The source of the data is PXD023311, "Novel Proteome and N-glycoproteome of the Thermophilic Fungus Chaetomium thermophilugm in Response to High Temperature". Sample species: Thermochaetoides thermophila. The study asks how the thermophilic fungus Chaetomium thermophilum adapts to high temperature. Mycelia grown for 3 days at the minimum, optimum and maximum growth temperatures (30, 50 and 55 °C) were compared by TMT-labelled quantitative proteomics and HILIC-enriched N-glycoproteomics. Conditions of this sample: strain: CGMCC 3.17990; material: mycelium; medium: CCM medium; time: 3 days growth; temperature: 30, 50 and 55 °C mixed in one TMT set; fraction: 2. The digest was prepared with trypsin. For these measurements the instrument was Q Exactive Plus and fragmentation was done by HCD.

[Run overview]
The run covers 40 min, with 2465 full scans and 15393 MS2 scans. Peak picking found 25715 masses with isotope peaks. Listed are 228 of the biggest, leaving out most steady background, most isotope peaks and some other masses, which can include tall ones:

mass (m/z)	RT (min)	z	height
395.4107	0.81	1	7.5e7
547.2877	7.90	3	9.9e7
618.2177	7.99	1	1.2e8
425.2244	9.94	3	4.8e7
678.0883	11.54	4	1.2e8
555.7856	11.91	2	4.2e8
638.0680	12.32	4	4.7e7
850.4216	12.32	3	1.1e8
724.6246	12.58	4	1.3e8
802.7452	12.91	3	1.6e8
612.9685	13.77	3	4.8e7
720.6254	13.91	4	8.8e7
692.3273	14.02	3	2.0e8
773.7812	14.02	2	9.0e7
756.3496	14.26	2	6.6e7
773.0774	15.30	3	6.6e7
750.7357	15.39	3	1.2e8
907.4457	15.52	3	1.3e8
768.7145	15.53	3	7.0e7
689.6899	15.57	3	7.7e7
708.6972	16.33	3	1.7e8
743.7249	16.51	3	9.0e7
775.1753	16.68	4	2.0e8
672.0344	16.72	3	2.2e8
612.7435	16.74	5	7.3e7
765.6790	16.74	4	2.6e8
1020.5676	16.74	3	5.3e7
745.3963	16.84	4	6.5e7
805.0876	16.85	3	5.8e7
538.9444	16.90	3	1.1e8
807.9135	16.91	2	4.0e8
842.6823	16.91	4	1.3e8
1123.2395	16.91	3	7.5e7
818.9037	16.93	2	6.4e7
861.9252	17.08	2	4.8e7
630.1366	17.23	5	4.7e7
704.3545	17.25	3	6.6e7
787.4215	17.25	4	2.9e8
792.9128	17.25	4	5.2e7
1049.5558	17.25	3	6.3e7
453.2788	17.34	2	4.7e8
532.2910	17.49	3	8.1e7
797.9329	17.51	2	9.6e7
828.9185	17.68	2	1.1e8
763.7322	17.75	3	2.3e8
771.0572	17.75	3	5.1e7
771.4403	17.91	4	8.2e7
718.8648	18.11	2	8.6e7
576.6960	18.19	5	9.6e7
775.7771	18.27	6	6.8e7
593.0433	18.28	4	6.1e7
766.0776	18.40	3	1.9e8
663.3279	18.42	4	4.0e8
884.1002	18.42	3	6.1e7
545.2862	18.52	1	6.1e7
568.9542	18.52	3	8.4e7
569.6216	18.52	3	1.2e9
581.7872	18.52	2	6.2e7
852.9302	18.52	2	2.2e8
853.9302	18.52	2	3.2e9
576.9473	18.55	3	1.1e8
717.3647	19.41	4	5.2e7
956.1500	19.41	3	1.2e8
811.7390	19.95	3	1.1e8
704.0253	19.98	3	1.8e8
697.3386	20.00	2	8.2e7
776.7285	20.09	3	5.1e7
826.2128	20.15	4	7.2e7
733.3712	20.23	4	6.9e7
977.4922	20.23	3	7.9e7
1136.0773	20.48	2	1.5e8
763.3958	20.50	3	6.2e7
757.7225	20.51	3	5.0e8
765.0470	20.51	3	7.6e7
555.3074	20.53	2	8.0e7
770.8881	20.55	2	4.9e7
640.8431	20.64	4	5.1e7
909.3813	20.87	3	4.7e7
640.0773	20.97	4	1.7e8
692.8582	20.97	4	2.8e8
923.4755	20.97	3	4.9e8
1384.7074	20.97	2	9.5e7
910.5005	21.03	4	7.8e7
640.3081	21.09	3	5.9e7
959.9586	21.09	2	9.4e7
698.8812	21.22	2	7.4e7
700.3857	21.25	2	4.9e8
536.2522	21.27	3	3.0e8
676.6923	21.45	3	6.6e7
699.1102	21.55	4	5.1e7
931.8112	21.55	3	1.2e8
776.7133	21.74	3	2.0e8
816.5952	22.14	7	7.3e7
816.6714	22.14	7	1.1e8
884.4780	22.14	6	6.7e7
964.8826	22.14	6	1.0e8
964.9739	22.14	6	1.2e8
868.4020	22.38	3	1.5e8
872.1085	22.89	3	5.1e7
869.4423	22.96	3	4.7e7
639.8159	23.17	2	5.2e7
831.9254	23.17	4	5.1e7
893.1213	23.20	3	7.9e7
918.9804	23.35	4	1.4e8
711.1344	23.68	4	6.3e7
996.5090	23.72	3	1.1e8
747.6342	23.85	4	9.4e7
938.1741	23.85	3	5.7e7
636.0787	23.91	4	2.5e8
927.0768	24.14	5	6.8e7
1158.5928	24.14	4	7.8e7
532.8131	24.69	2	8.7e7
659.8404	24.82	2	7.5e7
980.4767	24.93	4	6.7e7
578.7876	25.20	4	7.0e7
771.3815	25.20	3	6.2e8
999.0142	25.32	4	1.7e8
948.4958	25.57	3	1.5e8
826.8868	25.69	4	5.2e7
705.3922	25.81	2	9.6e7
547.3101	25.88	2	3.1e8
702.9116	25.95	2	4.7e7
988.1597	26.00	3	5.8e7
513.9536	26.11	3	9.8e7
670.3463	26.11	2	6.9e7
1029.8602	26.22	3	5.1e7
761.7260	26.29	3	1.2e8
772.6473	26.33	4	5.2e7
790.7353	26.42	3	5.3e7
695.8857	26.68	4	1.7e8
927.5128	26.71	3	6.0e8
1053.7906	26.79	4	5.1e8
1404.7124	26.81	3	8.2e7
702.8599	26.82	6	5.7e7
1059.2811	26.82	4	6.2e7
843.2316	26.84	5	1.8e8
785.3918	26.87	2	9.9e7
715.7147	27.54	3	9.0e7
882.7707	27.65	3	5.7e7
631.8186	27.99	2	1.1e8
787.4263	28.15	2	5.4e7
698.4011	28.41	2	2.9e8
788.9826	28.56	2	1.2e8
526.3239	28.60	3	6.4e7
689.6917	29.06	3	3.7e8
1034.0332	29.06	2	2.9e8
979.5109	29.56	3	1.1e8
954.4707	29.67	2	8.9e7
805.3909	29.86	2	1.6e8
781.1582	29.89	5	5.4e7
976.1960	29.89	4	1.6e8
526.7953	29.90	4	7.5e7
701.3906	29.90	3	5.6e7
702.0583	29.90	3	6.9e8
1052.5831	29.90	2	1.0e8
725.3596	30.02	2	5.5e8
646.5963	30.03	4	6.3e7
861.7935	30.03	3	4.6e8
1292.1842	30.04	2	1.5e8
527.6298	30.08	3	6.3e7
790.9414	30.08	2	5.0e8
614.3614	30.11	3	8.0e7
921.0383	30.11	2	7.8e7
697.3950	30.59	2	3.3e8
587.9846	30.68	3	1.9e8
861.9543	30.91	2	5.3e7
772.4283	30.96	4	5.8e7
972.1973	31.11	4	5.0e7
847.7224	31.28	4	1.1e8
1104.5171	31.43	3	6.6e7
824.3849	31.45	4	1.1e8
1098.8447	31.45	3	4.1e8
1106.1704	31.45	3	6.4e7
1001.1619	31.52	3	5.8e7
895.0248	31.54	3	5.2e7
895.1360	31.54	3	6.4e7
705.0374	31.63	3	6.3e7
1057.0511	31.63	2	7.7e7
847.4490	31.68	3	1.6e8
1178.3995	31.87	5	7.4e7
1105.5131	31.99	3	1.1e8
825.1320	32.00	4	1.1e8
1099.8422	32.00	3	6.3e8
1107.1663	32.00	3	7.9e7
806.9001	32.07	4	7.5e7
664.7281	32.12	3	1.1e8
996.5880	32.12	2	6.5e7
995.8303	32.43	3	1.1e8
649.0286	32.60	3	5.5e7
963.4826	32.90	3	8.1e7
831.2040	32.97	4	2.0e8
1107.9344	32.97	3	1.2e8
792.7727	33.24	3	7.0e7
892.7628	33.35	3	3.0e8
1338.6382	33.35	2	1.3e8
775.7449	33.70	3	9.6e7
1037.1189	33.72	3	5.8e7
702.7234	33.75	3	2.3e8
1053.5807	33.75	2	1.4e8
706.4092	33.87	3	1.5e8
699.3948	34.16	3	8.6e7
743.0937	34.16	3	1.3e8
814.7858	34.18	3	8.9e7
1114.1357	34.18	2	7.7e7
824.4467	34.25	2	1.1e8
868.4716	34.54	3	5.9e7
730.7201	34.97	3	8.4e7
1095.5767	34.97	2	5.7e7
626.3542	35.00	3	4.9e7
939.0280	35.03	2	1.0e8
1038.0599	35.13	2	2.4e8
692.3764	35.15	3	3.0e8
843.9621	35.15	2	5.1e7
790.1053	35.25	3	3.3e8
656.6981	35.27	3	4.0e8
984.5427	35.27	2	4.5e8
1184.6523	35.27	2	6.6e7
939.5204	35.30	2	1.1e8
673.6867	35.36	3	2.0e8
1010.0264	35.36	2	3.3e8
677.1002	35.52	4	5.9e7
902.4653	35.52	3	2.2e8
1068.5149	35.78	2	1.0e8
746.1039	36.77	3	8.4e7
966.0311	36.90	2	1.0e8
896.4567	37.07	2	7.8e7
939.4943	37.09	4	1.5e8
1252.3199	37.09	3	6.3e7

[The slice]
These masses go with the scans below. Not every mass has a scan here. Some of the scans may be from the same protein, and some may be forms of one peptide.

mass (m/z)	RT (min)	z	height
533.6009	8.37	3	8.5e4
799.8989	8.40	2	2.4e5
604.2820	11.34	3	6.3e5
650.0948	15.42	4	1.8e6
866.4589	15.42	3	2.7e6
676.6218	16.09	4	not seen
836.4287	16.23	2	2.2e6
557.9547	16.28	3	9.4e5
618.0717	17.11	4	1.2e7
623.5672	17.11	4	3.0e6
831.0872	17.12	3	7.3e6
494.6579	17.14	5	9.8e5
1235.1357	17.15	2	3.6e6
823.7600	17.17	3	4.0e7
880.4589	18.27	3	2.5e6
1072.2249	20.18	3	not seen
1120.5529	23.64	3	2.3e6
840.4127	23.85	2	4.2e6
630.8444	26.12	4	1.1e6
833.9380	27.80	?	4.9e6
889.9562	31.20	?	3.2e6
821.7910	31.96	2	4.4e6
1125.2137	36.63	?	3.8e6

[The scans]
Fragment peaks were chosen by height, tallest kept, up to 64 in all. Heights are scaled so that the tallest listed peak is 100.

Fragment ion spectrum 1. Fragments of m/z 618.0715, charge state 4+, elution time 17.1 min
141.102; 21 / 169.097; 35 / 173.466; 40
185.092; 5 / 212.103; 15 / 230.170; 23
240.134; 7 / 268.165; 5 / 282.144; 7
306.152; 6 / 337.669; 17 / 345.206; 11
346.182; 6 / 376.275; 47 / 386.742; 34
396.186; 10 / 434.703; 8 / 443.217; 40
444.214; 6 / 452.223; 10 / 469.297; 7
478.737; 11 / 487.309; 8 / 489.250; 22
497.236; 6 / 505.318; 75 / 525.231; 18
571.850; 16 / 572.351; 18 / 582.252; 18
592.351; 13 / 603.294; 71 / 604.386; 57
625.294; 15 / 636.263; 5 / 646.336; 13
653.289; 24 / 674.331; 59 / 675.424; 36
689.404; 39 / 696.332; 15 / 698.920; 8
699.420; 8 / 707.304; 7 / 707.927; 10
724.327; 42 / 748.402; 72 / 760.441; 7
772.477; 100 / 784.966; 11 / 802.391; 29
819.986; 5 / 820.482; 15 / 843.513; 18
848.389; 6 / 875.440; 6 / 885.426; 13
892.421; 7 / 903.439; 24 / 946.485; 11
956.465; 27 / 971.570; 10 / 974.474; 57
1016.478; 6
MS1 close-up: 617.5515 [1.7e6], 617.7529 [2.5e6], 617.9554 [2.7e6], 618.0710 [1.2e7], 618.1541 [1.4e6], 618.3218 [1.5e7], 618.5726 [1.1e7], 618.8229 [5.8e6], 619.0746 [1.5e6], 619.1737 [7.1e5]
Fragment assignments: {"int. AP-CO": 141.102, "int. AP": 169.097, "int. PS": 185.092, "intact tag": 230.170, "int. AAP": 240.134, "int. PAV": 268.165, "int. PPS": 282.144, "y1": 376.275, "y5 2+": 386.742, "int. PPSN": 396.186, "y2-H2O": 487.309, "b3": 489.250, "y2": 505.318, "int. PPSNE": 525.231, "int. PPSNEG": 582.252, "b4": 603.294, "y3": 604.386, "a5": 646.336, "b5": 674.331, "y4": 675.424, "y13 2+": 748.402, "y5": 772.477, "b6": 802.391, "y6": 843.513, "a7": 875.440, "b7-H2O": 885.426, "b7": 903.439, "a8": 946.485, "b8-H2O": 956.465, "y8": 971.570, "b8": 974.474}
Suggested sequence: (tmt)-SGDNAQTAPPSNEGAAPAVEK(tmt)
Confidence in the match: 0.99
Source protein: PWWP domain-containing protein (CTHT_0009460, G0S0B8, Chaetomium thermophilum)

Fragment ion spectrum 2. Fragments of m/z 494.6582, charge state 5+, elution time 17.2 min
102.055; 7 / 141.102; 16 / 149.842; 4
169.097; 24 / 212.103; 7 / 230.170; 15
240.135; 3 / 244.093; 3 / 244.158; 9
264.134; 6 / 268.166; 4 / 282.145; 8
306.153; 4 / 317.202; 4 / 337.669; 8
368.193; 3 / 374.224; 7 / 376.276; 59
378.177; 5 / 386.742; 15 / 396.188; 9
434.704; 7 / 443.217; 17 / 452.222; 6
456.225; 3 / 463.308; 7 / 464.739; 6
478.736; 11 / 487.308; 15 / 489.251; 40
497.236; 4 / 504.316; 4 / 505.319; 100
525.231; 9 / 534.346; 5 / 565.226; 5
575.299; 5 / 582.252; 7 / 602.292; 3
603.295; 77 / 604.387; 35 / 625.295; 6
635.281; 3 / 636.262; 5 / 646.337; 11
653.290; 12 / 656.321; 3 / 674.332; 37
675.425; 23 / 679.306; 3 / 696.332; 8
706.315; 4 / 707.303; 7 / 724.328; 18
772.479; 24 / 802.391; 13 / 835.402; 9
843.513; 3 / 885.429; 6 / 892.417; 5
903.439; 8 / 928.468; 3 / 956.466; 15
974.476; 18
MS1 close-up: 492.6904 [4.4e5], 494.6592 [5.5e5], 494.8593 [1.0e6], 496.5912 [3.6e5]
The same neutral mass as scan 1, at another charge and at about the same time. Recurring here: scan 1's b8, y1, y2, y3, y4, y5, y5 2+ and y6.
Fragment assignments: {"Imm-E": 102.055, "int. AP-CO": 141.102, "int. AP": 169.097, "intact tag": 230.170, "int. AAP": 240.135, "int. NE": 244.093, "y2-H2O 2+": 244.158, "int. PPS-H2O": 264.134, "int. PAV": 268.166, "int. PPS": 282.145, "b1": 317.202, "b2": 374.224, "y1": 376.276, "y5 2+": 386.742, "int. PPSN": 396.188, "y2-H2O": 487.308, "b3": 489.251, "y2": 505.319, "int. PPSNE": 525.231, "a4": 575.299, "int. PPSNEG": 582.252, "b4": 603.295, "y3": 604.387, "a5": 646.337, "b5-H2O": 656.321, "b5": 674.332, "y4": 675.425, "y5": 772.479, "b6": 802.391, "y6": 843.513, "b7-H2O": 885.429, "b7": 903.439, "b8-H2O": 956.466, "b8": 974.476}
Suggested sequence: (tmt)-SGDNAQTAPPSNEGAAPAVEK(tmt)
Confidence in the match: 0.99
Source protein: PWWP domain-containing protein (CTHT_0009460, G0S0B8, Chaetomium thermophilum)

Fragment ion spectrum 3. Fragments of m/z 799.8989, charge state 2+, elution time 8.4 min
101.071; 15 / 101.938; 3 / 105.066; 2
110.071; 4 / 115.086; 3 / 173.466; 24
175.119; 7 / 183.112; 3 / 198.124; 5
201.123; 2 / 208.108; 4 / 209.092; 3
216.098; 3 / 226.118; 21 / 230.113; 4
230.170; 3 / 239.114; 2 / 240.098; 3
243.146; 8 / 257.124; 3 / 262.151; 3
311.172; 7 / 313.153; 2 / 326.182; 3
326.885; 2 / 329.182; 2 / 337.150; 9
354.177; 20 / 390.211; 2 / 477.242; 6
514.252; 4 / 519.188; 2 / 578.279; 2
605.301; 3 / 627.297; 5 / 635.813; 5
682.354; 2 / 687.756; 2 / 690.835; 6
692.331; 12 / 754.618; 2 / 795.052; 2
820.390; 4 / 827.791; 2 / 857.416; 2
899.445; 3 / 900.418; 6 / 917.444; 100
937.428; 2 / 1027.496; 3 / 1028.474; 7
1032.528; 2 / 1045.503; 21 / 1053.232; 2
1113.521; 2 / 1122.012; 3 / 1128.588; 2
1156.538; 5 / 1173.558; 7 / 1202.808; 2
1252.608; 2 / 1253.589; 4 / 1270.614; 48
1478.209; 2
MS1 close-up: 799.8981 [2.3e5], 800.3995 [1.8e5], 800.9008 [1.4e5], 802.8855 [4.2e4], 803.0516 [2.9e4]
Fragment assignments: {"Imm-Q": 101.071, "y1": 175.119, "b2-H2O": 183.112, "int. QP-CO": 198.124, "b2": 201.123, "int. SQ": 216.098, "int. QP": 226.118, "int. QQ": 257.124, "y2": 262.151, "b3-H2O": 311.172, "int. SQP": 313.153, "b3": 329.182, "int. QPQ": 354.177, "y3": 390.211, "y4": 477.242, "y9-H2O 2+": 514.252, "y10-H2O 2+": 578.279, "y5": 605.301, "y11-NH3 2+": 627.297, "y11 2+": 635.813, "b6": 682.354, "y12-H2O 2+": 690.835, "y6": 692.331, "y7": 820.390, "y8-NH3": 900.418, "y8": 917.444, "y9-H2O": 1027.496, "y9-NH3": 1028.474, "y9": 1045.503, "y10-NH3": 1156.538, "y10": 1173.558, "y11-H2O": 1252.608, "y11-NH3": 1253.589, "y11": 1270.614}
Suggested sequence: LSQPQQPQSQSQSR
Confidence in the match: 0.99
Source protein: Uncharacterized protein (CTHT_0010920, G0S0R0, Chaetomium thermophilum)

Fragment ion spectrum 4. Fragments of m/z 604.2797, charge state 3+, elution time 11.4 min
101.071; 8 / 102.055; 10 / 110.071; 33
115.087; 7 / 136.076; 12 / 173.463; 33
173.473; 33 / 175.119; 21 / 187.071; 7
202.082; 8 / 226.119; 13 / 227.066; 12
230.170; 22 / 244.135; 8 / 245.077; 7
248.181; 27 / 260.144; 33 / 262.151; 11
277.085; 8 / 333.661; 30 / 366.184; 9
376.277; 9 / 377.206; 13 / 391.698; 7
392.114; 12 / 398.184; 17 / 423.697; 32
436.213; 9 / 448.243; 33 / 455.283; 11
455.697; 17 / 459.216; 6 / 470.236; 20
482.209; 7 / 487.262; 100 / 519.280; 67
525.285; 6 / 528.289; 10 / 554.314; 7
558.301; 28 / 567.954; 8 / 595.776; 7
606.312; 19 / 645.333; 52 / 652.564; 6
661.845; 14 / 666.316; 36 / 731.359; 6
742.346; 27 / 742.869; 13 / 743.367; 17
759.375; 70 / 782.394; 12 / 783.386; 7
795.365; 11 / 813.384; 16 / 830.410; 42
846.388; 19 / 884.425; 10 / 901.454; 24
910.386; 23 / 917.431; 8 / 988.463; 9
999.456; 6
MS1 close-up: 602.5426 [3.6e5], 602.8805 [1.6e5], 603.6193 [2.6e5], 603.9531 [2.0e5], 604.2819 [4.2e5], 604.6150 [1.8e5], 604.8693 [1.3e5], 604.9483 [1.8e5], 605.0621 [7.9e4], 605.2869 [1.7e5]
Fragment assignments: {"Imm-Q": 101.071, "Imm-E": 102.055, "y1": 175.119, "int. DA": 187.071, "int. NS": 202.082, "int. PQ": 226.119, "int. ED-H2O": 227.066, "intact tag": 230.170, "y4 2+": 244.135, "int. ED": 245.077, "y2": 262.151, "int. M(ox)E": 277.085, "b1": 377.206, "int. M(ox)ED": 392.114, "b2": 448.243, "b3-CH4SO": 455.283, "y4-NH3": 470.236, "y4": 487.262, "b3": 519.280, "y5": 558.301, "y6": 645.333, "b4": 666.316, "b5-CH4SO": 731.359, "y7-NH3": 742.346, "y7": 759.375, "b5": 795.365, "y8-NH3": 813.384, "y8": 830.410, "b6-CH4SO": 846.388, "y9-NH3": 884.425, "y9": 901.454, "b6": 910.386, "b7-CH4SO": 917.431, "b8-CH4SO": 988.463, "y10-NH3": 999.456}
Suggested sequence: (tmt)-M(ox)AAM(ox)EDAANSAPQSR
Confidence in the match: 0.99
Source protein: PH domain-containing protein (CTHT_0009680, G0S0E0, Chaetomium thermophilum)

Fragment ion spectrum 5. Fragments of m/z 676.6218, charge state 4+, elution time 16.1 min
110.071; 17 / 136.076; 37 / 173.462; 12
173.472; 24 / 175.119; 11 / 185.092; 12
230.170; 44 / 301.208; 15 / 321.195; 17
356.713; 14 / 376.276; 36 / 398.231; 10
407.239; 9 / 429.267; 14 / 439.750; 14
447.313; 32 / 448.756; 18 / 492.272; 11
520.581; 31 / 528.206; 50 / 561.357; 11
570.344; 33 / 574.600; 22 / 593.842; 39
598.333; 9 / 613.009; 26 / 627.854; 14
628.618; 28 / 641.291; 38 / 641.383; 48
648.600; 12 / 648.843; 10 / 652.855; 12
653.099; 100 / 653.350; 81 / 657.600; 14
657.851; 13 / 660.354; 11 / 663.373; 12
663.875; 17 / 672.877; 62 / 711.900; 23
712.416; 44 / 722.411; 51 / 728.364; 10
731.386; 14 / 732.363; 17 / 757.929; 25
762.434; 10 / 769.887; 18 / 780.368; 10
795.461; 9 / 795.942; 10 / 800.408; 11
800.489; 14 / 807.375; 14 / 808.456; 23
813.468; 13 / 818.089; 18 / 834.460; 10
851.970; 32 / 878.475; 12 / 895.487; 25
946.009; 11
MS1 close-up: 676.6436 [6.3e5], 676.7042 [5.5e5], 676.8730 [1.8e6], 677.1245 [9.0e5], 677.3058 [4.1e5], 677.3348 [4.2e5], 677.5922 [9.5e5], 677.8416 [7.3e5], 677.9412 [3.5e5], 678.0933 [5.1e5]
Fragment assignments: {"y1": 175.119, "intact tag": 230.170, "b1": 301.208, "b4": 570.344, "y9 2+": 593.842, "b5": 641.383, "y11-H2O 2+": 663.875, "y11 2+": 672.877, "b6": 712.416, "y12 2+": 722.411, "y7": 732.363, "y13 2+": 757.929, "b7-H2O": 795.461, "y14 2+": 808.456, "b7": 813.468, "y15 2+": 851.970, "y16 2+": 895.487, "y17 2+": 946.009}
Suggested sequence: (tmt)-APTAAATTSSTAVGTPK(tmt)PAQSSSR
Confidence in the match: 0.99
Source protein: HAUS augmin-like complex subunit 6 N-terminal domain-containing protein (CTHT_0035450, G0S6S7, Chaetomium thermophilum)

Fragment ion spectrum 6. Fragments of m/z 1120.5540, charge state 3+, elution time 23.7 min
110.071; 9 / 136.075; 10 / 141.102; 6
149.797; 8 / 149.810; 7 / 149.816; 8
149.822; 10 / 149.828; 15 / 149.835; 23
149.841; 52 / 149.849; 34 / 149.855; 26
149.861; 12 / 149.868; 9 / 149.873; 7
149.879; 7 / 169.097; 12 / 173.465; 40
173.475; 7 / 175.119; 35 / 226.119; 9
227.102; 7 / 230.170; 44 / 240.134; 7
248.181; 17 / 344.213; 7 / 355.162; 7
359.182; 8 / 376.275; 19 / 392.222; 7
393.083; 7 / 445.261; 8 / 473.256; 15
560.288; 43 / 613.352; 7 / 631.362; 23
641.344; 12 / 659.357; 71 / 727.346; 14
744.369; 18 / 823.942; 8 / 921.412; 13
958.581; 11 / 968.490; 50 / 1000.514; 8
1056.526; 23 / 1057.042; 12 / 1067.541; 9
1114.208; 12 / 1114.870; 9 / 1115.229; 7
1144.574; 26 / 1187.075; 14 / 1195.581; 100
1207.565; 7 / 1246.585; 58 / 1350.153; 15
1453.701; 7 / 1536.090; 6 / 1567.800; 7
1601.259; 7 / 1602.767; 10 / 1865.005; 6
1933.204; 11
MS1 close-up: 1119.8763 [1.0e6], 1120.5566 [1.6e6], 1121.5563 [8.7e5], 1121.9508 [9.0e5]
Fragment assignments: {"Imm-Y": 136.075, "int. PA-CO": 141.102, "int. PA": 169.097, "y1": 175.119, "int. QP": 226.119, "int. EP": 227.102, "intact tag": 230.170, "b1": 344.213, "a2": 445.261, "b2": 473.256, "b3": 560.288, "a4": 631.362, "b4-H2O": 641.344, "b4": 659.357, "y6-NH3": 727.346, "y6": 744.369, "b7": 968.490, "b18 2+": 1056.526, "p-NH3 3+": 1114.208, "y22-NH3 2+": 1187.075, "y22 2+": 1195.581, "y11": 1246.585, "y25 2+": 1350.153}
Suggested sequence: (tmt)-NESVPPDPNREPLPAGPDGPYGQPPYPDR at M+2
Confidence in the match: 0.90
Source protein: PH domain-containing protein (CTHT_0009680, G0S0E0, Chaetomium thermophilum)

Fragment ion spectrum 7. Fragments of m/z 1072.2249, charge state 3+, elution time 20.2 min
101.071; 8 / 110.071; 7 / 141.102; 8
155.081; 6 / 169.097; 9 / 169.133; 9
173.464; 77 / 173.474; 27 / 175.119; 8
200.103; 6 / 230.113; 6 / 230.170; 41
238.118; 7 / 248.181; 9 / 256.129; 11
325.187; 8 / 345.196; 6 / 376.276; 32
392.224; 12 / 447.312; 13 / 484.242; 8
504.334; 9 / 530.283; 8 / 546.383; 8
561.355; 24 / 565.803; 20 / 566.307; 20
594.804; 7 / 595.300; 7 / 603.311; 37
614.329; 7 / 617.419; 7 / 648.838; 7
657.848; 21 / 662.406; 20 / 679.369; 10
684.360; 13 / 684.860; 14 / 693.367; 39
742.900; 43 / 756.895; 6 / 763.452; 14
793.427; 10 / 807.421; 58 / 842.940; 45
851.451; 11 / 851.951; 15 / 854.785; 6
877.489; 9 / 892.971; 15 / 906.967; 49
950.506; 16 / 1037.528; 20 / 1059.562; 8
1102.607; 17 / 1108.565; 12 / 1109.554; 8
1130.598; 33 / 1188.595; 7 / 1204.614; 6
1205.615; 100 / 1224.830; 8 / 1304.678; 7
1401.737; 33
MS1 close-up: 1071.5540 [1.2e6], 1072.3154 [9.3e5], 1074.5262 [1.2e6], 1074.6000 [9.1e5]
Fragment assignments: {"Imm-Q": 101.071, "int. AP-CO": 141.102, "int. AP": 169.097, "int. AQ": 200.103, "intact tag": 230.170, "int. APS-H2O": 238.118, "int. APS": 256.129, "int. QPV": 325.187, "b1": 345.196, "y1": 376.276, "int. PSAVE": 484.242, "y2": 504.334, "b8 2+": 530.283, "y3": 561.355, "b9 2+": 565.803, "b9 2+ M+1": 566.307, "y9 2+": 603.311, "b10 2+": 614.329, "b11-H2O 2+": 648.838, "b11 2+": 657.848, "y4": 662.406, "b12-H2O 2+": 684.360, "b12-H2O 2+ M+1": 684.860, "b12 2+": 693.367, "b13 2+": 742.900, "y12-NH3 2+": 756.895, "y5": 763.452, "b14 2+": 807.421, "b15 2+": 842.940, "y6": 877.489, "b16 2+": 906.967, "y7": 1037.528, "b8": 1059.562, "a9": 1102.607, "y8": 1108.565, "b9": 1130.598, "y9-NH3": 1188.595, "y9": 1205.615, "y10": 1304.678, "y11": 1401.737}
Suggested sequence: (tmt)-DRPSSSSLAPSAVEAQPVPAC(cam)NTTGQK(tmt) at M+1
Confidence in the match: 0.99
Source protein: Uncharacterized protein (CTHT_0028460, G0S7Q6, Chaetomium thermophilum)

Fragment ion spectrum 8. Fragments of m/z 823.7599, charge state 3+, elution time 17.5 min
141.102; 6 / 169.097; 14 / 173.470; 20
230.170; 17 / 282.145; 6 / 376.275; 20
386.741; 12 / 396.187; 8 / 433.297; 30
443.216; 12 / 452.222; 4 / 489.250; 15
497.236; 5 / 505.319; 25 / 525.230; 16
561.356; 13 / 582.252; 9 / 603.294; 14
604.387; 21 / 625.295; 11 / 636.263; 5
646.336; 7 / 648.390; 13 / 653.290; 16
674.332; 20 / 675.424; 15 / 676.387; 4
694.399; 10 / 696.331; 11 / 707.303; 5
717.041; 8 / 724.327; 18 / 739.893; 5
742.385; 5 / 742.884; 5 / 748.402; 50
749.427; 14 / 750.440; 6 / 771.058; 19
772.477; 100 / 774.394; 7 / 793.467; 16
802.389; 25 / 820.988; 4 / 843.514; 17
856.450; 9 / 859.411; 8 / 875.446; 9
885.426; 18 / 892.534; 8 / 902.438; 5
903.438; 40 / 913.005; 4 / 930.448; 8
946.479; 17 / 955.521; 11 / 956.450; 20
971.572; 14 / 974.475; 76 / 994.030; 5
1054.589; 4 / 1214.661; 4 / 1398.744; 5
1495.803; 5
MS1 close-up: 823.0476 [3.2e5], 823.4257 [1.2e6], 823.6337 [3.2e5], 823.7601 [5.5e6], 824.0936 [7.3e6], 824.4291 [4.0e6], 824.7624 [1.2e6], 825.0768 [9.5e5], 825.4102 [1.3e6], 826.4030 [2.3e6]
The same neutral mass as scan 1, in a different charge state and at about the same time. Shared peaks include that scan's y2, y3, y4, y5, y5 2+, y6, y8 and y13 2+.
Fragment assignments: {"int. AP-CO": 141.102, "int. AP": 169.097, "intact tag": 230.170, "int. PPS": 282.145, "y1": 376.275, "y5 2+": 386.741, "int. PPSN": 396.187, "b3": 489.250, "y2": 505.319, "int. PPSNE": 525.230, "int. PPSNEG": 582.252, "b4": 603.294, "y3": 604.387, "a5": 646.336, "b5": 674.332, "y4": 675.424, "y13-NH3 2+": 739.893, "y13 2+": 748.402, "y5": 772.477, "a6": 774.394, "b6": 802.389, "y6": 843.514, "a7": 875.446, "b7-H2O": 885.426, "b7": 903.438, "a8": 946.479, "y8": 971.572, "b8": 974.475, "y10": 1214.661, "y12": 1398.744, "y13": 1495.803}
Suggested sequence: (tmt)-SGDNAQTAPPSNEGAAPAVEK(tmt)
Confidence in the match: 0.99
Source protein: PWWP domain-containing protein (CTHT_0009460, G0S0B8, Chaetomium thermophilum)

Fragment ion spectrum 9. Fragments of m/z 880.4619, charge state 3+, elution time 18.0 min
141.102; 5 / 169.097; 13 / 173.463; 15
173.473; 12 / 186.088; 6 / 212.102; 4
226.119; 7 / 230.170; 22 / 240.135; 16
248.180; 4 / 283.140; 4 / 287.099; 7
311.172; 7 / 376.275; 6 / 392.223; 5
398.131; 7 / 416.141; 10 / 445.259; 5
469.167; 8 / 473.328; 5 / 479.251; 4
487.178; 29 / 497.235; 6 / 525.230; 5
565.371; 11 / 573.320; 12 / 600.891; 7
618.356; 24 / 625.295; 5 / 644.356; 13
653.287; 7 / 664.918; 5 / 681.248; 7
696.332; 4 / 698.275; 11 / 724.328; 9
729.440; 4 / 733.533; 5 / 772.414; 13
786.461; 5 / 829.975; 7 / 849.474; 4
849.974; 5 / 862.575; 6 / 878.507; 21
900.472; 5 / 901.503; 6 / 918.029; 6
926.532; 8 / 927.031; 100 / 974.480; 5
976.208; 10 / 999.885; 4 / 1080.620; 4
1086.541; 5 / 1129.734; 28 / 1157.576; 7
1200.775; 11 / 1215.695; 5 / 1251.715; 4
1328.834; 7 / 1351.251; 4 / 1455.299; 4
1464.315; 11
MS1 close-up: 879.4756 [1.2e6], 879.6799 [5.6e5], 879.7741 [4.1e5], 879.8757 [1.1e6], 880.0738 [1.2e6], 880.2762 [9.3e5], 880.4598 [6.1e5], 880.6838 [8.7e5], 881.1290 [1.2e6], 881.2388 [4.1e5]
Fragment assignments: {"int. AP-CO": 141.102, "int. AP": 169.097, "int. NA": 186.088, "intact tag": 230.170, "int. AAP": 240.135, "int. GDN": 287.099, "int. AAPA": 311.172, "y1": 376.275, "b4-H2O": 398.131, "b4": 416.141, "b5-H2O": 469.167, "b5": 487.178, "int. PPSNE": 525.230, "y6 2+": 565.371, "y7 2+": 600.891, "y9 2+": 664.918, "b7-H2O": 698.275, "y10 2+": 729.440, "y2": 733.533, "y11 2+": 786.461, "y12 2+": 829.975, "y3": 862.575, "y13 2+": 878.507, "y14-H2O 2+": 918.029, "y14 2+": 927.031, "y6": 1129.734, "y7": 1200.775, "y9": 1328.834}
Suggested sequence: (ac)-SGDNAQTAPPSNEGAAPAVEK(tmt)K(tmt)
Confidence in the match: 0.99
Source protein: PWWP domain-containing protein (CTHT_0009460, G0S0B8, Chaetomium thermophilum)

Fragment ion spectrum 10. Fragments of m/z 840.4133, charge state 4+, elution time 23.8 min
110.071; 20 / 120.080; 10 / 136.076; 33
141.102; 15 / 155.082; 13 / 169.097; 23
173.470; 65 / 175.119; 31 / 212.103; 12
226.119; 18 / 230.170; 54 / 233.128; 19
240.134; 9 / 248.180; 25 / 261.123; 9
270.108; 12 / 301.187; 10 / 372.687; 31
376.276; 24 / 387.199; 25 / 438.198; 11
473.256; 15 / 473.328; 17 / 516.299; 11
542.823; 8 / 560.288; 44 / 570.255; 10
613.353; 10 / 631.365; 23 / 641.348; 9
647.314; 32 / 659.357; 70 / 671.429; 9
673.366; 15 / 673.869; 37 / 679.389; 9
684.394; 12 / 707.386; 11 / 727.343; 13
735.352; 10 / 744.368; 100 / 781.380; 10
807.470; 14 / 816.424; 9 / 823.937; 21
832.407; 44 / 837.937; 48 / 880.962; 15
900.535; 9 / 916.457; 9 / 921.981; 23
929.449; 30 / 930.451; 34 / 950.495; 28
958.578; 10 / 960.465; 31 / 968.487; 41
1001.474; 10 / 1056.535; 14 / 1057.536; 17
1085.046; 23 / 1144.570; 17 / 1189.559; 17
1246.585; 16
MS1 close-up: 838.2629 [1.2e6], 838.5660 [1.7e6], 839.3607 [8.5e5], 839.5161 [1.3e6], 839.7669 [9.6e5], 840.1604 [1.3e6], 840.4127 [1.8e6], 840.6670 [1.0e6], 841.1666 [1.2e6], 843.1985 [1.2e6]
Fragment assignments: {"Imm-Y": 136.076, "int. PA-CO": 141.102, "int. GP": 155.082, "int. PA": 169.097, "y1": 175.119, "int. PN": 212.103, "int. QP": 226.119, "intact tag": 230.170, "int. PY-CO": 233.128, "int. PY": 261.123, "int. GPD": 270.108, "y6 2+": 372.687, "y3": 387.199, "int. PAGPD": 438.198, "b2": 473.256, "b3": 560.288, "int. PPYPD": 570.255, "a4": 631.365, "b4-H2O": 641.348, "y5": 647.314, "b4": 659.357, "int. PNREPL": 707.386, "y6-NH3": 727.343, "y6": 744.368, "b13 2+": 837.937, "b15 2+": 921.981, "y8": 929.449, "y8 M+1": 930.451, "b16 2+": 950.495, "b7": 968.487, "b18 2+": 1056.535, "b19 2+": 1085.046, "y10": 1189.559, "y11": 1246.585}
Suggested sequence: (tmt)-NESVPPDPNREPLPAGPDGPYGQPPYPDR at M+1
Confidence in the match: 0.99
Source protein: PH domain-containing protein (CTHT_0009680, G0S0E0, Chaetomium thermophilum)

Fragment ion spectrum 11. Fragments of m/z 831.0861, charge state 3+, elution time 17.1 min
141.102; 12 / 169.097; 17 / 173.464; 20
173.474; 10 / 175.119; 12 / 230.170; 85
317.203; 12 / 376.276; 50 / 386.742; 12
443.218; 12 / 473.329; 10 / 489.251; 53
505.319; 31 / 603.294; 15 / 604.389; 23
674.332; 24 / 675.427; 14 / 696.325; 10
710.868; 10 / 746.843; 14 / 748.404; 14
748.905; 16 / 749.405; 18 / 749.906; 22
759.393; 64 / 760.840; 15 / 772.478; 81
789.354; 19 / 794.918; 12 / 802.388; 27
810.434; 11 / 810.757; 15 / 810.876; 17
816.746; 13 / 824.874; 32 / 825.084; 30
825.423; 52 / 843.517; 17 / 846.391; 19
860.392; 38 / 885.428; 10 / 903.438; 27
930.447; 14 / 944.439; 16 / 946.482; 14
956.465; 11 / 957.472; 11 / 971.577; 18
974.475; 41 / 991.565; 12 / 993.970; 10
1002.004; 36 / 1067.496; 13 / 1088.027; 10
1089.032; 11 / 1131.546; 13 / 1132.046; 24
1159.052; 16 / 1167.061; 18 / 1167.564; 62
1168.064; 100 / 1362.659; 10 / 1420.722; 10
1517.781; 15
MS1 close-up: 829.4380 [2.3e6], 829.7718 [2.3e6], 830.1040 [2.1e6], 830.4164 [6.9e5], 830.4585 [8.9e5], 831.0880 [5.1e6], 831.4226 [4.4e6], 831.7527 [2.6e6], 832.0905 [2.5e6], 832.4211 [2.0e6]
Relative to scan 8, the neutral mass is about 21.98 Da heavier. The peaks in common include that scan's y1, y2, y3, y4, y5, y5 2+, y6 and y8. Moved by the same mass, divided by the ion's charge: that scan's y12 to 1420.722, y13 to 1517.781, y13 2+ to 759.393.
Fragment assignments: {"int. AP-CO": 141.102, "int. AP": 169.097, "intact tag": 230.170, "b1": 317.203, "y1": 376.276, "y5 2+": 386.742, "b3": 489.251, "y2": 505.319, "b4": 603.294, "y3": 604.389, "b5": 674.332, "y4": 675.427, "y12 2+": 710.868, "y13 2+": 759.393, "y5": 772.478, "y14 2+": 794.918, "b6": 802.388, "p-H2O 3+": 825.084, "p-H2O 3+ M+1": 825.423, "y6": 843.517, "b7-H2O": 885.428, "b7": 903.438, "a8": 946.482, "b8-H2O": 956.465, "b8-H2O M+1": 957.472, "y8": 971.577, "b8": 974.475, "y18 2+": 1002.004, "y20 2+": 1088.027, "y12": 1420.722, "y13": 1517.781}
Suggested sequence: (tmt)-SGDNAQTAPPSNEGAAPAVEK(tmt) plus a sodium ion in place of a proton (+21.982 Da), site not determined
Confidence in the match: 0.90
Source protein: PWWP domain-containing protein (CTHT_0009460, G0S0B8, Chaetomium thermophilum)

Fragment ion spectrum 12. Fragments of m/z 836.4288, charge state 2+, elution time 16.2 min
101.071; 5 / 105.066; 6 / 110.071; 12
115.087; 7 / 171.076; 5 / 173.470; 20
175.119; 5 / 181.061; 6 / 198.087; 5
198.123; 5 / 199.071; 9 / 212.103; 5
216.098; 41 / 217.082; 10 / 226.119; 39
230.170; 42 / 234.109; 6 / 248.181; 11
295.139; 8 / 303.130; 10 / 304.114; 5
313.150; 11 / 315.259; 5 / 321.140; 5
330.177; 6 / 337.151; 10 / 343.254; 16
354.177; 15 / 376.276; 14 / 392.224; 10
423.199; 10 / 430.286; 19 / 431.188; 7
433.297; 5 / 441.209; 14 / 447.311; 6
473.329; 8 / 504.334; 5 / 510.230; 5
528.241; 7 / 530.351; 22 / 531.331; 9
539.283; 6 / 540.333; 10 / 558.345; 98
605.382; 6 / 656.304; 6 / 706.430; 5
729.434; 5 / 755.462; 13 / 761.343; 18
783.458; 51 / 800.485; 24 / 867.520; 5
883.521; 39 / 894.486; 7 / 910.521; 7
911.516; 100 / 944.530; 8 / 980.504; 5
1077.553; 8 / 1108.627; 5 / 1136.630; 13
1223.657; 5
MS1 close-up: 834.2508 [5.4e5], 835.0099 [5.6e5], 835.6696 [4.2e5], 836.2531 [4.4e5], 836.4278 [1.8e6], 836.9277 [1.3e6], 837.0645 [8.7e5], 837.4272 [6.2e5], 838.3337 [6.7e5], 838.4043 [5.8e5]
Fragment assignments: {"Imm-Q": 101.071, "int. QP-CO": 198.123, "y2-H2O": 216.098, "y2-NH3": 217.082, "int. QP": 226.119, "intact tag": 230.170, "y2": 234.109, "int. SQP-H2O": 295.139, "y3-H2O": 303.130, "y3-NH3": 304.114, "int. SQP": 313.150, "a1": 315.259, "y3": 321.140, "b1": 343.254, "int. QPQ": 354.177, "b2": 430.286, "y4-H2O": 431.188, "int. SQPQ": 441.209, "int. PQSQS": 528.241, "a3": 530.351, "b3-H2O": 540.333, "b3": 558.345, "int. PQSQSQ": 656.304, "a5": 755.462, "y7": 761.343, "b5": 783.458, "a6": 883.521, "b6-NH3": 894.486, "b6": 911.516, "a8": 1108.627, "b8": 1136.630, "b9": 1223.657}
Suggested sequence: (tmt)-LSQPQQPQSQSQS
Confidence in the match: 0.99
Source protein: Uncharacterized protein (CTHT_0010920, G0S0R0, Chaetomium thermophilum)

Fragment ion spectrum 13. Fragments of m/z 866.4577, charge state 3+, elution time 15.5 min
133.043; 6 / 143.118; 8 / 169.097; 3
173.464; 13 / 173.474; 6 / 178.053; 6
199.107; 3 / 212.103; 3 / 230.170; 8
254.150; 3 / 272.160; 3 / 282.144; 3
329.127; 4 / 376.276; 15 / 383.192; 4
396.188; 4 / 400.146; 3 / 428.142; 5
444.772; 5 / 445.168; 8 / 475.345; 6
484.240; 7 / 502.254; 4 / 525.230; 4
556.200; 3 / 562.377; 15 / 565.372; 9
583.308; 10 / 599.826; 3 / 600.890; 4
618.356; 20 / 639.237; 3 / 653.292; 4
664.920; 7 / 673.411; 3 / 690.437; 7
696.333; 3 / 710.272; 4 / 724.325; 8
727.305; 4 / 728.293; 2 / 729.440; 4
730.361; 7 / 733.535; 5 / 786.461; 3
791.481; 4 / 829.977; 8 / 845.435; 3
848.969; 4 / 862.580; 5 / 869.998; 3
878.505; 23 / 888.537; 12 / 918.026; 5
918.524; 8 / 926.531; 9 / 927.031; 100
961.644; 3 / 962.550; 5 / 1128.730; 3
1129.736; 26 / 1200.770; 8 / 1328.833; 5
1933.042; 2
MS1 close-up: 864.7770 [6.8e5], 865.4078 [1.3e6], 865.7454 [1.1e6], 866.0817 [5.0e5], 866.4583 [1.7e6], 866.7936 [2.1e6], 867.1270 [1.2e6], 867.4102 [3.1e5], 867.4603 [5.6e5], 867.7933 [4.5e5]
Compared with scan 9, the neutral mass is about 42.01 Da lighter. The peaks in common include scan 9's y7 2+, y9, y9 2+, y10 2+, y11 2+, y12 2+, y13 2+ and y14 2+. Moved by the same mass: scan 9's b5 to 445.168.
Fragment assignments: {"int. AP": 169.097, "intact tag": 230.170, "int. PPS": 282.144, "y1": 376.276, "int. PPSN": 396.188, "b5-NH3": 428.142, "b5": 445.168, "int. PPSNE": 525.230, "b6-NH3": 556.200, "y6 2+": 565.372, "y7 2+": 600.890, "y9 2+": 664.920, "b8-H2O": 727.305, "y10 2+": 729.440, "y2": 733.535, "y11 2+": 786.461, "y12 2+": 829.977, "y3": 862.580, "y13-NH3 2+": 869.998, "y13 2+": 878.505, "y14-H2O 2+": 918.026, "y14-NH3 2+": 918.524, "y14 2+": 927.031, "y4": 961.644, "y15 2+": 962.550, "y6": 1129.736, "y7": 1200.770, "y9": 1328.833}
Suggested sequence: SGDNAQTAPPSNEGAAPAVEK(tmt)K(tmt)
Confidence in the match: 0.99
Source protein: PWWP domain-containing protein (CTHT_0009460, G0S0B8, Chaetomium thermophilum)

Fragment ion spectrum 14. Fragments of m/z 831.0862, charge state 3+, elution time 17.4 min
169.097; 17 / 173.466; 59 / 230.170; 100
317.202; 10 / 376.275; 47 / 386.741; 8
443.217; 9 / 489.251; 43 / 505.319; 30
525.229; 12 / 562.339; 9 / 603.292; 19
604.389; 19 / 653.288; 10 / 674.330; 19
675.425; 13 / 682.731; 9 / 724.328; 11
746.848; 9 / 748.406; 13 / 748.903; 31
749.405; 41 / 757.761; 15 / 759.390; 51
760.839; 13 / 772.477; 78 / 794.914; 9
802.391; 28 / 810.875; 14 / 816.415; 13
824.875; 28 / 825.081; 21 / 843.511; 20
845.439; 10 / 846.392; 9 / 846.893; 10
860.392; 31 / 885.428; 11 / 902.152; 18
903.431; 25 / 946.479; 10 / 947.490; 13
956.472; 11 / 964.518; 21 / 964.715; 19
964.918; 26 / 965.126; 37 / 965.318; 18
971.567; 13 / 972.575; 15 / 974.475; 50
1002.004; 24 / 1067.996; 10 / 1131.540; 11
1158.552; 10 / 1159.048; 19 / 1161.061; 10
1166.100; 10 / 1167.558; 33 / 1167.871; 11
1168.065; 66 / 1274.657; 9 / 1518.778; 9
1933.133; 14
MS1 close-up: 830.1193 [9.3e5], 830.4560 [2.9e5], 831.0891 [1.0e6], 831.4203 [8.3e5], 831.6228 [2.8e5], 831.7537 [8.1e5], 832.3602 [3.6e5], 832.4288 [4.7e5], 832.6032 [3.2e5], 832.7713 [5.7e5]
Same precursor as scan 11 and at about the same time. The peaks in common include scan 11's y4, y5, y5 2+, y6, y8, y13 2+, y14 2+ and y18 2+.
Fragment assignments: {"intact tag": 230.170, "b1": 317.202, "y1": 376.275, "y5 2+": 386.741, "b3": 489.251, "y2": 505.319, "b4": 603.292, "y3": 604.389, "b5": 674.330, "y4": 675.425, "y13 2+": 759.390, "y5": 772.477, "y14 2+": 794.914, "b6": 802.391, "p-H2O 3+": 825.081, "y6": 843.511, "y15 2+": 845.439, "b7-H2O": 885.428, "b7": 903.431, "a8": 946.479, "b8-H2O": 956.472, "y8": 971.567, "y8 M+1": 972.575, "b8": 974.475, "y18 2+": 1002.004}
Suggested sequence: (tmt)-SGDNAQTAPPSNEGAAPAVEK(tmt) and a sodium ion in place of a proton (+21.982 Da), position not fixed by the fragments
Confidence in the match: 0.90
Source protein: PWWP domain-containing protein (CTHT_0009460, G0S0B8, Chaetomium thermophilum)

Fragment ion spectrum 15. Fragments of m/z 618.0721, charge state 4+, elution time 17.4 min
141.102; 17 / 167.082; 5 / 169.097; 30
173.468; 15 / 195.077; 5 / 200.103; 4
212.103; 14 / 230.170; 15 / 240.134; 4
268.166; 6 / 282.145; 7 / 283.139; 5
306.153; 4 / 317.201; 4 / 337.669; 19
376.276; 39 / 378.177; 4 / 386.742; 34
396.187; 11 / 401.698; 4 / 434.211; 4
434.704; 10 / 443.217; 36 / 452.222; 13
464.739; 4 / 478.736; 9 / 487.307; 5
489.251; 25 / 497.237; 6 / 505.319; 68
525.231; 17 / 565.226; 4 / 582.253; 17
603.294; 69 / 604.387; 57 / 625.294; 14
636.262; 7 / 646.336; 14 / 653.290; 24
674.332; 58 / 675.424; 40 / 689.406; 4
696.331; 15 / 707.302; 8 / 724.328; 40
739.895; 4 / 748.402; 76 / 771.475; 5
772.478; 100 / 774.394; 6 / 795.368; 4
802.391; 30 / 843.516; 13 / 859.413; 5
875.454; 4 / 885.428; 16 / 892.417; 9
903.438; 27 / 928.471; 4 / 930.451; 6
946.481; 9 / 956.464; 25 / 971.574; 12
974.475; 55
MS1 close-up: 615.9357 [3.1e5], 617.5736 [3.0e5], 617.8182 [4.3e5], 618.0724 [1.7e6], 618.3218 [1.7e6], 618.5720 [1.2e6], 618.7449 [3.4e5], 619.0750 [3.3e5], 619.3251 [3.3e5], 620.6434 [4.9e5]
The same neutral mass as scan 8, at another charge and at about the same time. The peaks in common include scan 8's y2, y3, y4, y5, y5 2+, y6, y8 and y13 2+.
Fragment assignments: {"int. AP-CO": 141.102, "int. AP": 169.097, "int. AQ": 200.103, "intact tag": 230.170, "int. AAP": 240.134, "int. PAV": 268.166, "int. PPS": 282.145, "b1": 317.201, "y1": 376.276, "y5 2+": 386.742, "int. PPSN": 396.187, "y2-H2O": 487.307, "b3": 489.251, "y2": 505.319, "int. PPSNE": 525.231, "int. PPSNEG": 582.253, "b4": 603.294, "y3": 604.387, "a5": 646.336, "b5": 674.332, "y4": 675.424, "y13-NH3 2+": 739.895, "y13 2+": 748.402, "y5": 772.478, "a6": 774.394, "b6": 802.391, "y6": 843.516, "b7-H2O": 885.428, "b7": 903.438, "a8": 946.481, "b8-H2O": 956.464, "y8": 971.574, "b8": 974.475}
Suggested sequence: (tmt)-SGDNAQTAPPSNEGAAPAVEK(tmt)
Confidence in the match: 0.99
Source protein: PWWP domain-containing protein (CTHT_0009460, G0S0B8, Chaetomium thermophilum)

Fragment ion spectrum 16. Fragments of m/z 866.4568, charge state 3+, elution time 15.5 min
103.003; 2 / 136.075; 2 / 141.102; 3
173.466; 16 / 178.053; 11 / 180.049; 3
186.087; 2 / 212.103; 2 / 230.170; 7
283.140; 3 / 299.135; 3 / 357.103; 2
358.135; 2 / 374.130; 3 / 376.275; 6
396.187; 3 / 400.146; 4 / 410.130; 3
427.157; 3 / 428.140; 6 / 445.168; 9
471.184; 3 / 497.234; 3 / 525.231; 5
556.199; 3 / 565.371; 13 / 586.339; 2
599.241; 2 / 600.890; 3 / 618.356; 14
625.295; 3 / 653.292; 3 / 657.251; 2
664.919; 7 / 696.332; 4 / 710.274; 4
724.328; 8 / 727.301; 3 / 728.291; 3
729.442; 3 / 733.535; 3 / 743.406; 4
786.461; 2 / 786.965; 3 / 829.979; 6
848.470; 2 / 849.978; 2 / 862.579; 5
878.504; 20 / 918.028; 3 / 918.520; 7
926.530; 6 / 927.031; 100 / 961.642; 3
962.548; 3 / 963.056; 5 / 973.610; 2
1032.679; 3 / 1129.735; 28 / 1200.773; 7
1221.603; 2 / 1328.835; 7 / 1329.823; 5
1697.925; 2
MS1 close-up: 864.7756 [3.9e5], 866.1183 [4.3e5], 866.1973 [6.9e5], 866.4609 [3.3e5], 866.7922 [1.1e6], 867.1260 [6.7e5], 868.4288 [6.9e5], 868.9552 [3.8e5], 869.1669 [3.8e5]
The same precursor as scan 13 and at about the same time. Shared peaks include scan 13's y9, y9 2+, y10 2+, y11 2+, y12 2+, y13 2+, y14 2+ and y15 2+.
Fragment assignments: {"int. NA": 186.087, "intact tag": 230.170, "int. PSN": 299.135, "b4-NH3": 357.103, "int. GDNA": 358.135, "b4": 374.130, "y1": 376.275, "int. PPSN": 396.187, "b5-H2O": 427.157, "b5-NH3": 428.140, "b5": 445.168, "int. PPSNE": 525.231, "b6-NH3": 556.199, "y6 2+": 565.371, "y7 2+": 600.890, "b7-NH3": 657.251, "y9 2+": 664.919, "b8-H2O": 727.301, "b8-NH3": 728.291, "y10 2+": 729.442, "y2": 733.535, "y11 2+": 786.461, "y11 2+ M+1": 786.965, "y12 2+": 829.979, "y3": 862.579, "y13 2+": 878.504, "y14-H2O 2+": 918.028, "y14-NH3 2+": 918.520, "y14 2+": 927.031, "y4": 961.642, "y15 2+": 962.548, "y15 2+ M+1": 963.056, "y5": 1032.679, "y6": 1129.735, "y7": 1200.773, "y9": 1328.835}
Suggested sequence: SGDNAQTAPPSNEGAAPAVEK(tmt)K(tmt)
Confidence in the match: 0.99
Source protein: PWWP domain-containing protein (CTHT_0009460, G0S0B8, Chaetomium thermophilum)

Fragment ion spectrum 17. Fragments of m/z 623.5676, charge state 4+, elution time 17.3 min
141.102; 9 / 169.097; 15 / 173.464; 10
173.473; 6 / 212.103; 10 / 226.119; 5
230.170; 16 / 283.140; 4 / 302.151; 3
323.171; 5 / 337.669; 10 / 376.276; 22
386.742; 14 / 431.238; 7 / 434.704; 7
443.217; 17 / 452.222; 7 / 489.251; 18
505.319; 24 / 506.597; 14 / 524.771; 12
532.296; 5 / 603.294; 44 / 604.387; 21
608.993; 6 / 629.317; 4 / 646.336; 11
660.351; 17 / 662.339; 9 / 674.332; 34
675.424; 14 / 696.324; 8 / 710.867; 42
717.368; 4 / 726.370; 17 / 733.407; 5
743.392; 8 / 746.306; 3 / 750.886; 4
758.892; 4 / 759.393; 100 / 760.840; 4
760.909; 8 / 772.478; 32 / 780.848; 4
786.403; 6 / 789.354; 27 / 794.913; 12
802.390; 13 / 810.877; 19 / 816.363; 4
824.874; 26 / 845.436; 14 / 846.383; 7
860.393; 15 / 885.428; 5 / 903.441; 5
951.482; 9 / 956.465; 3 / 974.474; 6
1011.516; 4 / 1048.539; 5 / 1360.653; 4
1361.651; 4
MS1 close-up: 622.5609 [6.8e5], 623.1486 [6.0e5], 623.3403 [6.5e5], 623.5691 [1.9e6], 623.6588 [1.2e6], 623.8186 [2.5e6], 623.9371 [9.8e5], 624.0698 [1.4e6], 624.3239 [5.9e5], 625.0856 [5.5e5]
Same neutral mass as scan 14, in a different charge state and at about the same time. Shared peaks include that scan's y2, y3, y4, y5, y5 2+, y13 2+, y14 2+ and y15 2+.
Fragment assignments: {"int. AP-CO": 141.102, "int. AP": 169.097, "intact tag": 230.170, "y1": 376.276, "y5 2+": 386.742, "b3": 489.251, "y2": 505.319, "b4": 603.294, "y3": 604.387, "a5": 646.336, "y11 2+": 662.339, "b5": 674.332, "y4": 675.424, "y12 2+": 710.867, "y13-NH3 2+": 750.886, "y13 2+": 759.393, "y5": 772.478, "y14-NH3 2+": 786.403, "y14 2+": 794.913, "b6": 802.390, "y15 2+": 845.436, "b7-H2O": 885.428, "b7": 903.441, "b8-H2O": 956.465, "b8": 974.474}
Suggested sequence: (tmt)-SGDNAQTAPPSNEGAAPAVEK(tmt) with a sodium ion in place of a proton (+21.982 Da); the site is not settled
Confidence in the match: 0.90
Source protein: PWWP domain-containing protein (CTHT_0009460, G0S0B8, Chaetomium thermophilum)

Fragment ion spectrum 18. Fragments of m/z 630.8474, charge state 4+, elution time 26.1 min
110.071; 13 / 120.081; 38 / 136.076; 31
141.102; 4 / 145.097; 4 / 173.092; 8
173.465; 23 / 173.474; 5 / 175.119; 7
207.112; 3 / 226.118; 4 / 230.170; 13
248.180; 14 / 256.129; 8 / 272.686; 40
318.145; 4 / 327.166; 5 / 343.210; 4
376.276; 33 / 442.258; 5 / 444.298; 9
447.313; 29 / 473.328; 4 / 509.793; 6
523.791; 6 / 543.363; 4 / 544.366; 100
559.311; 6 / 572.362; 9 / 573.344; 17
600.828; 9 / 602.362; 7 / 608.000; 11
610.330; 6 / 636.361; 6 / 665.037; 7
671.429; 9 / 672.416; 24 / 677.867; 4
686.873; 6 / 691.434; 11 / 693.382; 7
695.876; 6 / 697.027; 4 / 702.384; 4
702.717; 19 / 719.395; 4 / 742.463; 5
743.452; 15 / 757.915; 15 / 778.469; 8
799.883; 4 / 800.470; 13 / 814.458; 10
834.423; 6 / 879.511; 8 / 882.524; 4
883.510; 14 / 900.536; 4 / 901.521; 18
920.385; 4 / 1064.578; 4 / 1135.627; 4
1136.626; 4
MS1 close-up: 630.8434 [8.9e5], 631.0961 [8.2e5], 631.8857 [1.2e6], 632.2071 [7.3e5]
Fragment assignments: {"y1": 175.119, "intact tag": 230.170, "y3-H2O": 442.258, "b7 2+": 559.311, "y4": 573.344, "y10 2+": 600.828, "y7-H2O": 883.510, "y7": 901.521}
Suggested sequence: (tmt)-AAK(tmt)N(deam)SEGNSEGLLSQLERR at M+2
Confidence in the match: 0.25
Other candidates: (tmt)-AAK(tmt)NSEGN(deam)SEGLLSQLERR at M+2, probability 0.10
Source protein: MIOS-like alpha-solenoid domain-containing protein (CTHT_0025440, G0S5Z2, Chaetomium thermophilum), if the peptide is right

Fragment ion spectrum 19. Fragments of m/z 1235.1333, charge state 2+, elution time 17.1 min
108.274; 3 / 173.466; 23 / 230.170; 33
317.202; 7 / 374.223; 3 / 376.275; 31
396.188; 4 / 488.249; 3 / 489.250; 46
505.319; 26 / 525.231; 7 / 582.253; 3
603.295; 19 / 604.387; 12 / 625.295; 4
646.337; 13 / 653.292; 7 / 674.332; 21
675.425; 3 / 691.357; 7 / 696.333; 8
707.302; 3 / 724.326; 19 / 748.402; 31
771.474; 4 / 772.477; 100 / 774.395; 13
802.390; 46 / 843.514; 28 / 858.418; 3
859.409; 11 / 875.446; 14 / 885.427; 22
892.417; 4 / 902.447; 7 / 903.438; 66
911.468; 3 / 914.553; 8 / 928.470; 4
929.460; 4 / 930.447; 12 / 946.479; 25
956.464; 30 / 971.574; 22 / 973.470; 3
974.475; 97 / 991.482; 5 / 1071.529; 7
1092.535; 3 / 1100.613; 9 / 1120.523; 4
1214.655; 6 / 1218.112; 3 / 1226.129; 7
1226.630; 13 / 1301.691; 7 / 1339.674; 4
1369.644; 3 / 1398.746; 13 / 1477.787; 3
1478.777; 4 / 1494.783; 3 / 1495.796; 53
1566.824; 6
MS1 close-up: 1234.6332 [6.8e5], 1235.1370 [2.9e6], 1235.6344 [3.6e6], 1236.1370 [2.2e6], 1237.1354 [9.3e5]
The same neutral mass as scan 2, at another charge and at about the same time. Shared peaks include that scan's b7, b8, y1, y2, y3, y4, y5 and y6.
Fragment assignments: {"intact tag": 230.170, "b1": 317.202, "b2": 374.223, "y1": 376.275, "int. PPSN": 396.188, "b3": 489.250, "y2": 505.319, "int. PPSNE": 525.231, "int. PPSNEG": 582.253, "b4": 603.295, "y3": 604.387, "a5": 646.337, "b5": 674.332, "y4": 675.425, "y12-NH3 2+": 691.357, "y13 2+": 748.402, "y5": 772.477, "a6": 774.395, "b6": 802.390, "y6": 843.514, "a7": 875.446, "b7-H2O": 885.427, "b7": 903.438, "y7": 914.553, "a8": 946.479, "b8-H2O": 956.464, "y8": 971.574, "b8": 974.475, "b9": 1071.529, "y9": 1100.613, "y10": 1214.655, "p-H2O 2+": 1226.129, "p-NH3 2+": 1226.630, "y11": 1301.691, "b12": 1369.644, "y12": 1398.746, "y13-H2O": 1477.787, "y13-NH3": 1478.777, "y13": 1495.796, "y14": 1566.824}
Suggested sequence: (tmt)-SGDNAQTAPPSNEGAAPAVEK(tmt)
Confidence in the match: 0.99
Source protein: PWWP domain-containing protein (CTHT_0009460, G0S0B8, Chaetomium thermophilum)

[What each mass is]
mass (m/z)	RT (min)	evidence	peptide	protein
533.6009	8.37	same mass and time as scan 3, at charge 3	LSQPQQPQSQSQSR	Uncharacterized protein (G0S0R0)
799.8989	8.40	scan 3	LSQPQQPQSQSQSR	Uncharacterized protein (G0S0R0)
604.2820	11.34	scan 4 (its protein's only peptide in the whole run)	(tmt)-M(ox)AAM(ox)EDAANSAPQSR	PH domain-containing protein (G0S0E0) (rests on one peptide)
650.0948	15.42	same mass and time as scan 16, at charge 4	SGDNAQTAPPSNEGAAPAVEK(tmt)K(tmt)	PWWP domain-containing protein (G0S0B8)
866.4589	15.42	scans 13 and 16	SGDNAQTAPPSNEGAAPAVEK(tmt)K(tmt)	PWWP domain-containing protein (G0S0B8)
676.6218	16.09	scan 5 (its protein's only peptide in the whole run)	(tmt)-APTAAATTSSTAVGTPK(tmt)PAQSSSR	HAUS augmin-like complex subunit 6 N-terminal domain-containing protein (G0S6S7) (rests on one peptide)
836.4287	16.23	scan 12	(tmt)-LSQPQQPQSQSQS	Uncharacterized protein (G0S0R0)
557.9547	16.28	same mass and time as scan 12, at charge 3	(tmt)-LSQPQQPQSQSQS	Uncharacterized protein (G0S0R0)
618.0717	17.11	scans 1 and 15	(tmt)-SGDNAQTAPPSNEGAAPAVEK(tmt)	PWWP domain-containing protein (G0S0B8)
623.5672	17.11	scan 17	(tmt)-SGDNAQTAPPSNEGAAPAVEK(tmt) + a sodium ion in place of a proton (+21.982 Da) (site open)	PWWP domain-containing protein (G0S0B8)
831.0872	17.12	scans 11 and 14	(tmt)-SGDNAQTAPPSNEGAAPAVEK(tmt) and a sodium ion in place of a proton (+21.982 Da), position not fixed by the fragments	PWWP domain-containing protein (G0S0B8)
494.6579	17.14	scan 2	(tmt)-SGDNAQTAPPSNEGAAPAVEK(tmt)	PWWP domain-containing protein (G0S0B8)
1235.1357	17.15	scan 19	(tmt)-SGDNAQTAPPSNEGAAPAVEK(tmt)	PWWP domain-containing protein (G0S0B8)
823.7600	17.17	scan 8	(tmt)-SGDNAQTAPPSNEGAAPAVEK(tmt)	PWWP domain-containing protein (G0S0B8)
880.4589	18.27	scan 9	(ac)-SGDNAQTAPPSNEGAAPAVEK(tmt)K(tmt)	PWWP domain-containing protein (G0S0B8)
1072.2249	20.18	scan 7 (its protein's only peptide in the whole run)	(tmt)-DRPSSSSLAPSAVEAQPVPAC(cam)NTTGQK(tmt) at M+1	Uncharacterized protein (G0S7Q6) (rests on one peptide)
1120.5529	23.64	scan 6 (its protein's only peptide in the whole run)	(tmt)-NESVPPDPNREPLPAGPDGPYGQPPYPDR at M+2	PH domain-containing protein (G0S0E0) (rests on one peptide)
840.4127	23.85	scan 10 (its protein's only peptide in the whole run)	(tmt)-NESVPPDPNREPLPAGPDGPYGQPPYPDR at M+1	PH domain-containing protein (G0S0E0) (rests on one peptide)
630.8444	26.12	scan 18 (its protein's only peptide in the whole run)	(tmt)-AAK(tmt)N(deam)SEGNSEGLLSQLERR at M+2 (only a guess)	MIOS-like alpha-solenoid domain-containing protein (G0S5Z2), if the peptide is right (rests on one peptide)
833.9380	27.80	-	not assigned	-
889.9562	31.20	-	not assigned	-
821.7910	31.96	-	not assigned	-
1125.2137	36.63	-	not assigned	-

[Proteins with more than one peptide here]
- Scans 1, 2, 8, 9, 11, 13, 14, 15, 16, 17 and 19: 2 peptides of PWWP domain-containing protein (CTHT_0009460, G0S0B8, Chaetomium thermophilum). These scans cover residues 2-23 of its 544 residues.
- Scans 3 and 12: 2 peptides of Uncharacterized protein (CTHT_0010920, G0S0R0, Chaetomium thermophilum). These scans cover residues 331-344 of its 533 residues.
- Scans 4, 6 and 10: 2 peptides of PH domain-containing protein (CTHT_0009680, G0S0E0, Chaetomium thermophilum). These scans cover residues 541-555 and 602-630 of its 1393 residues.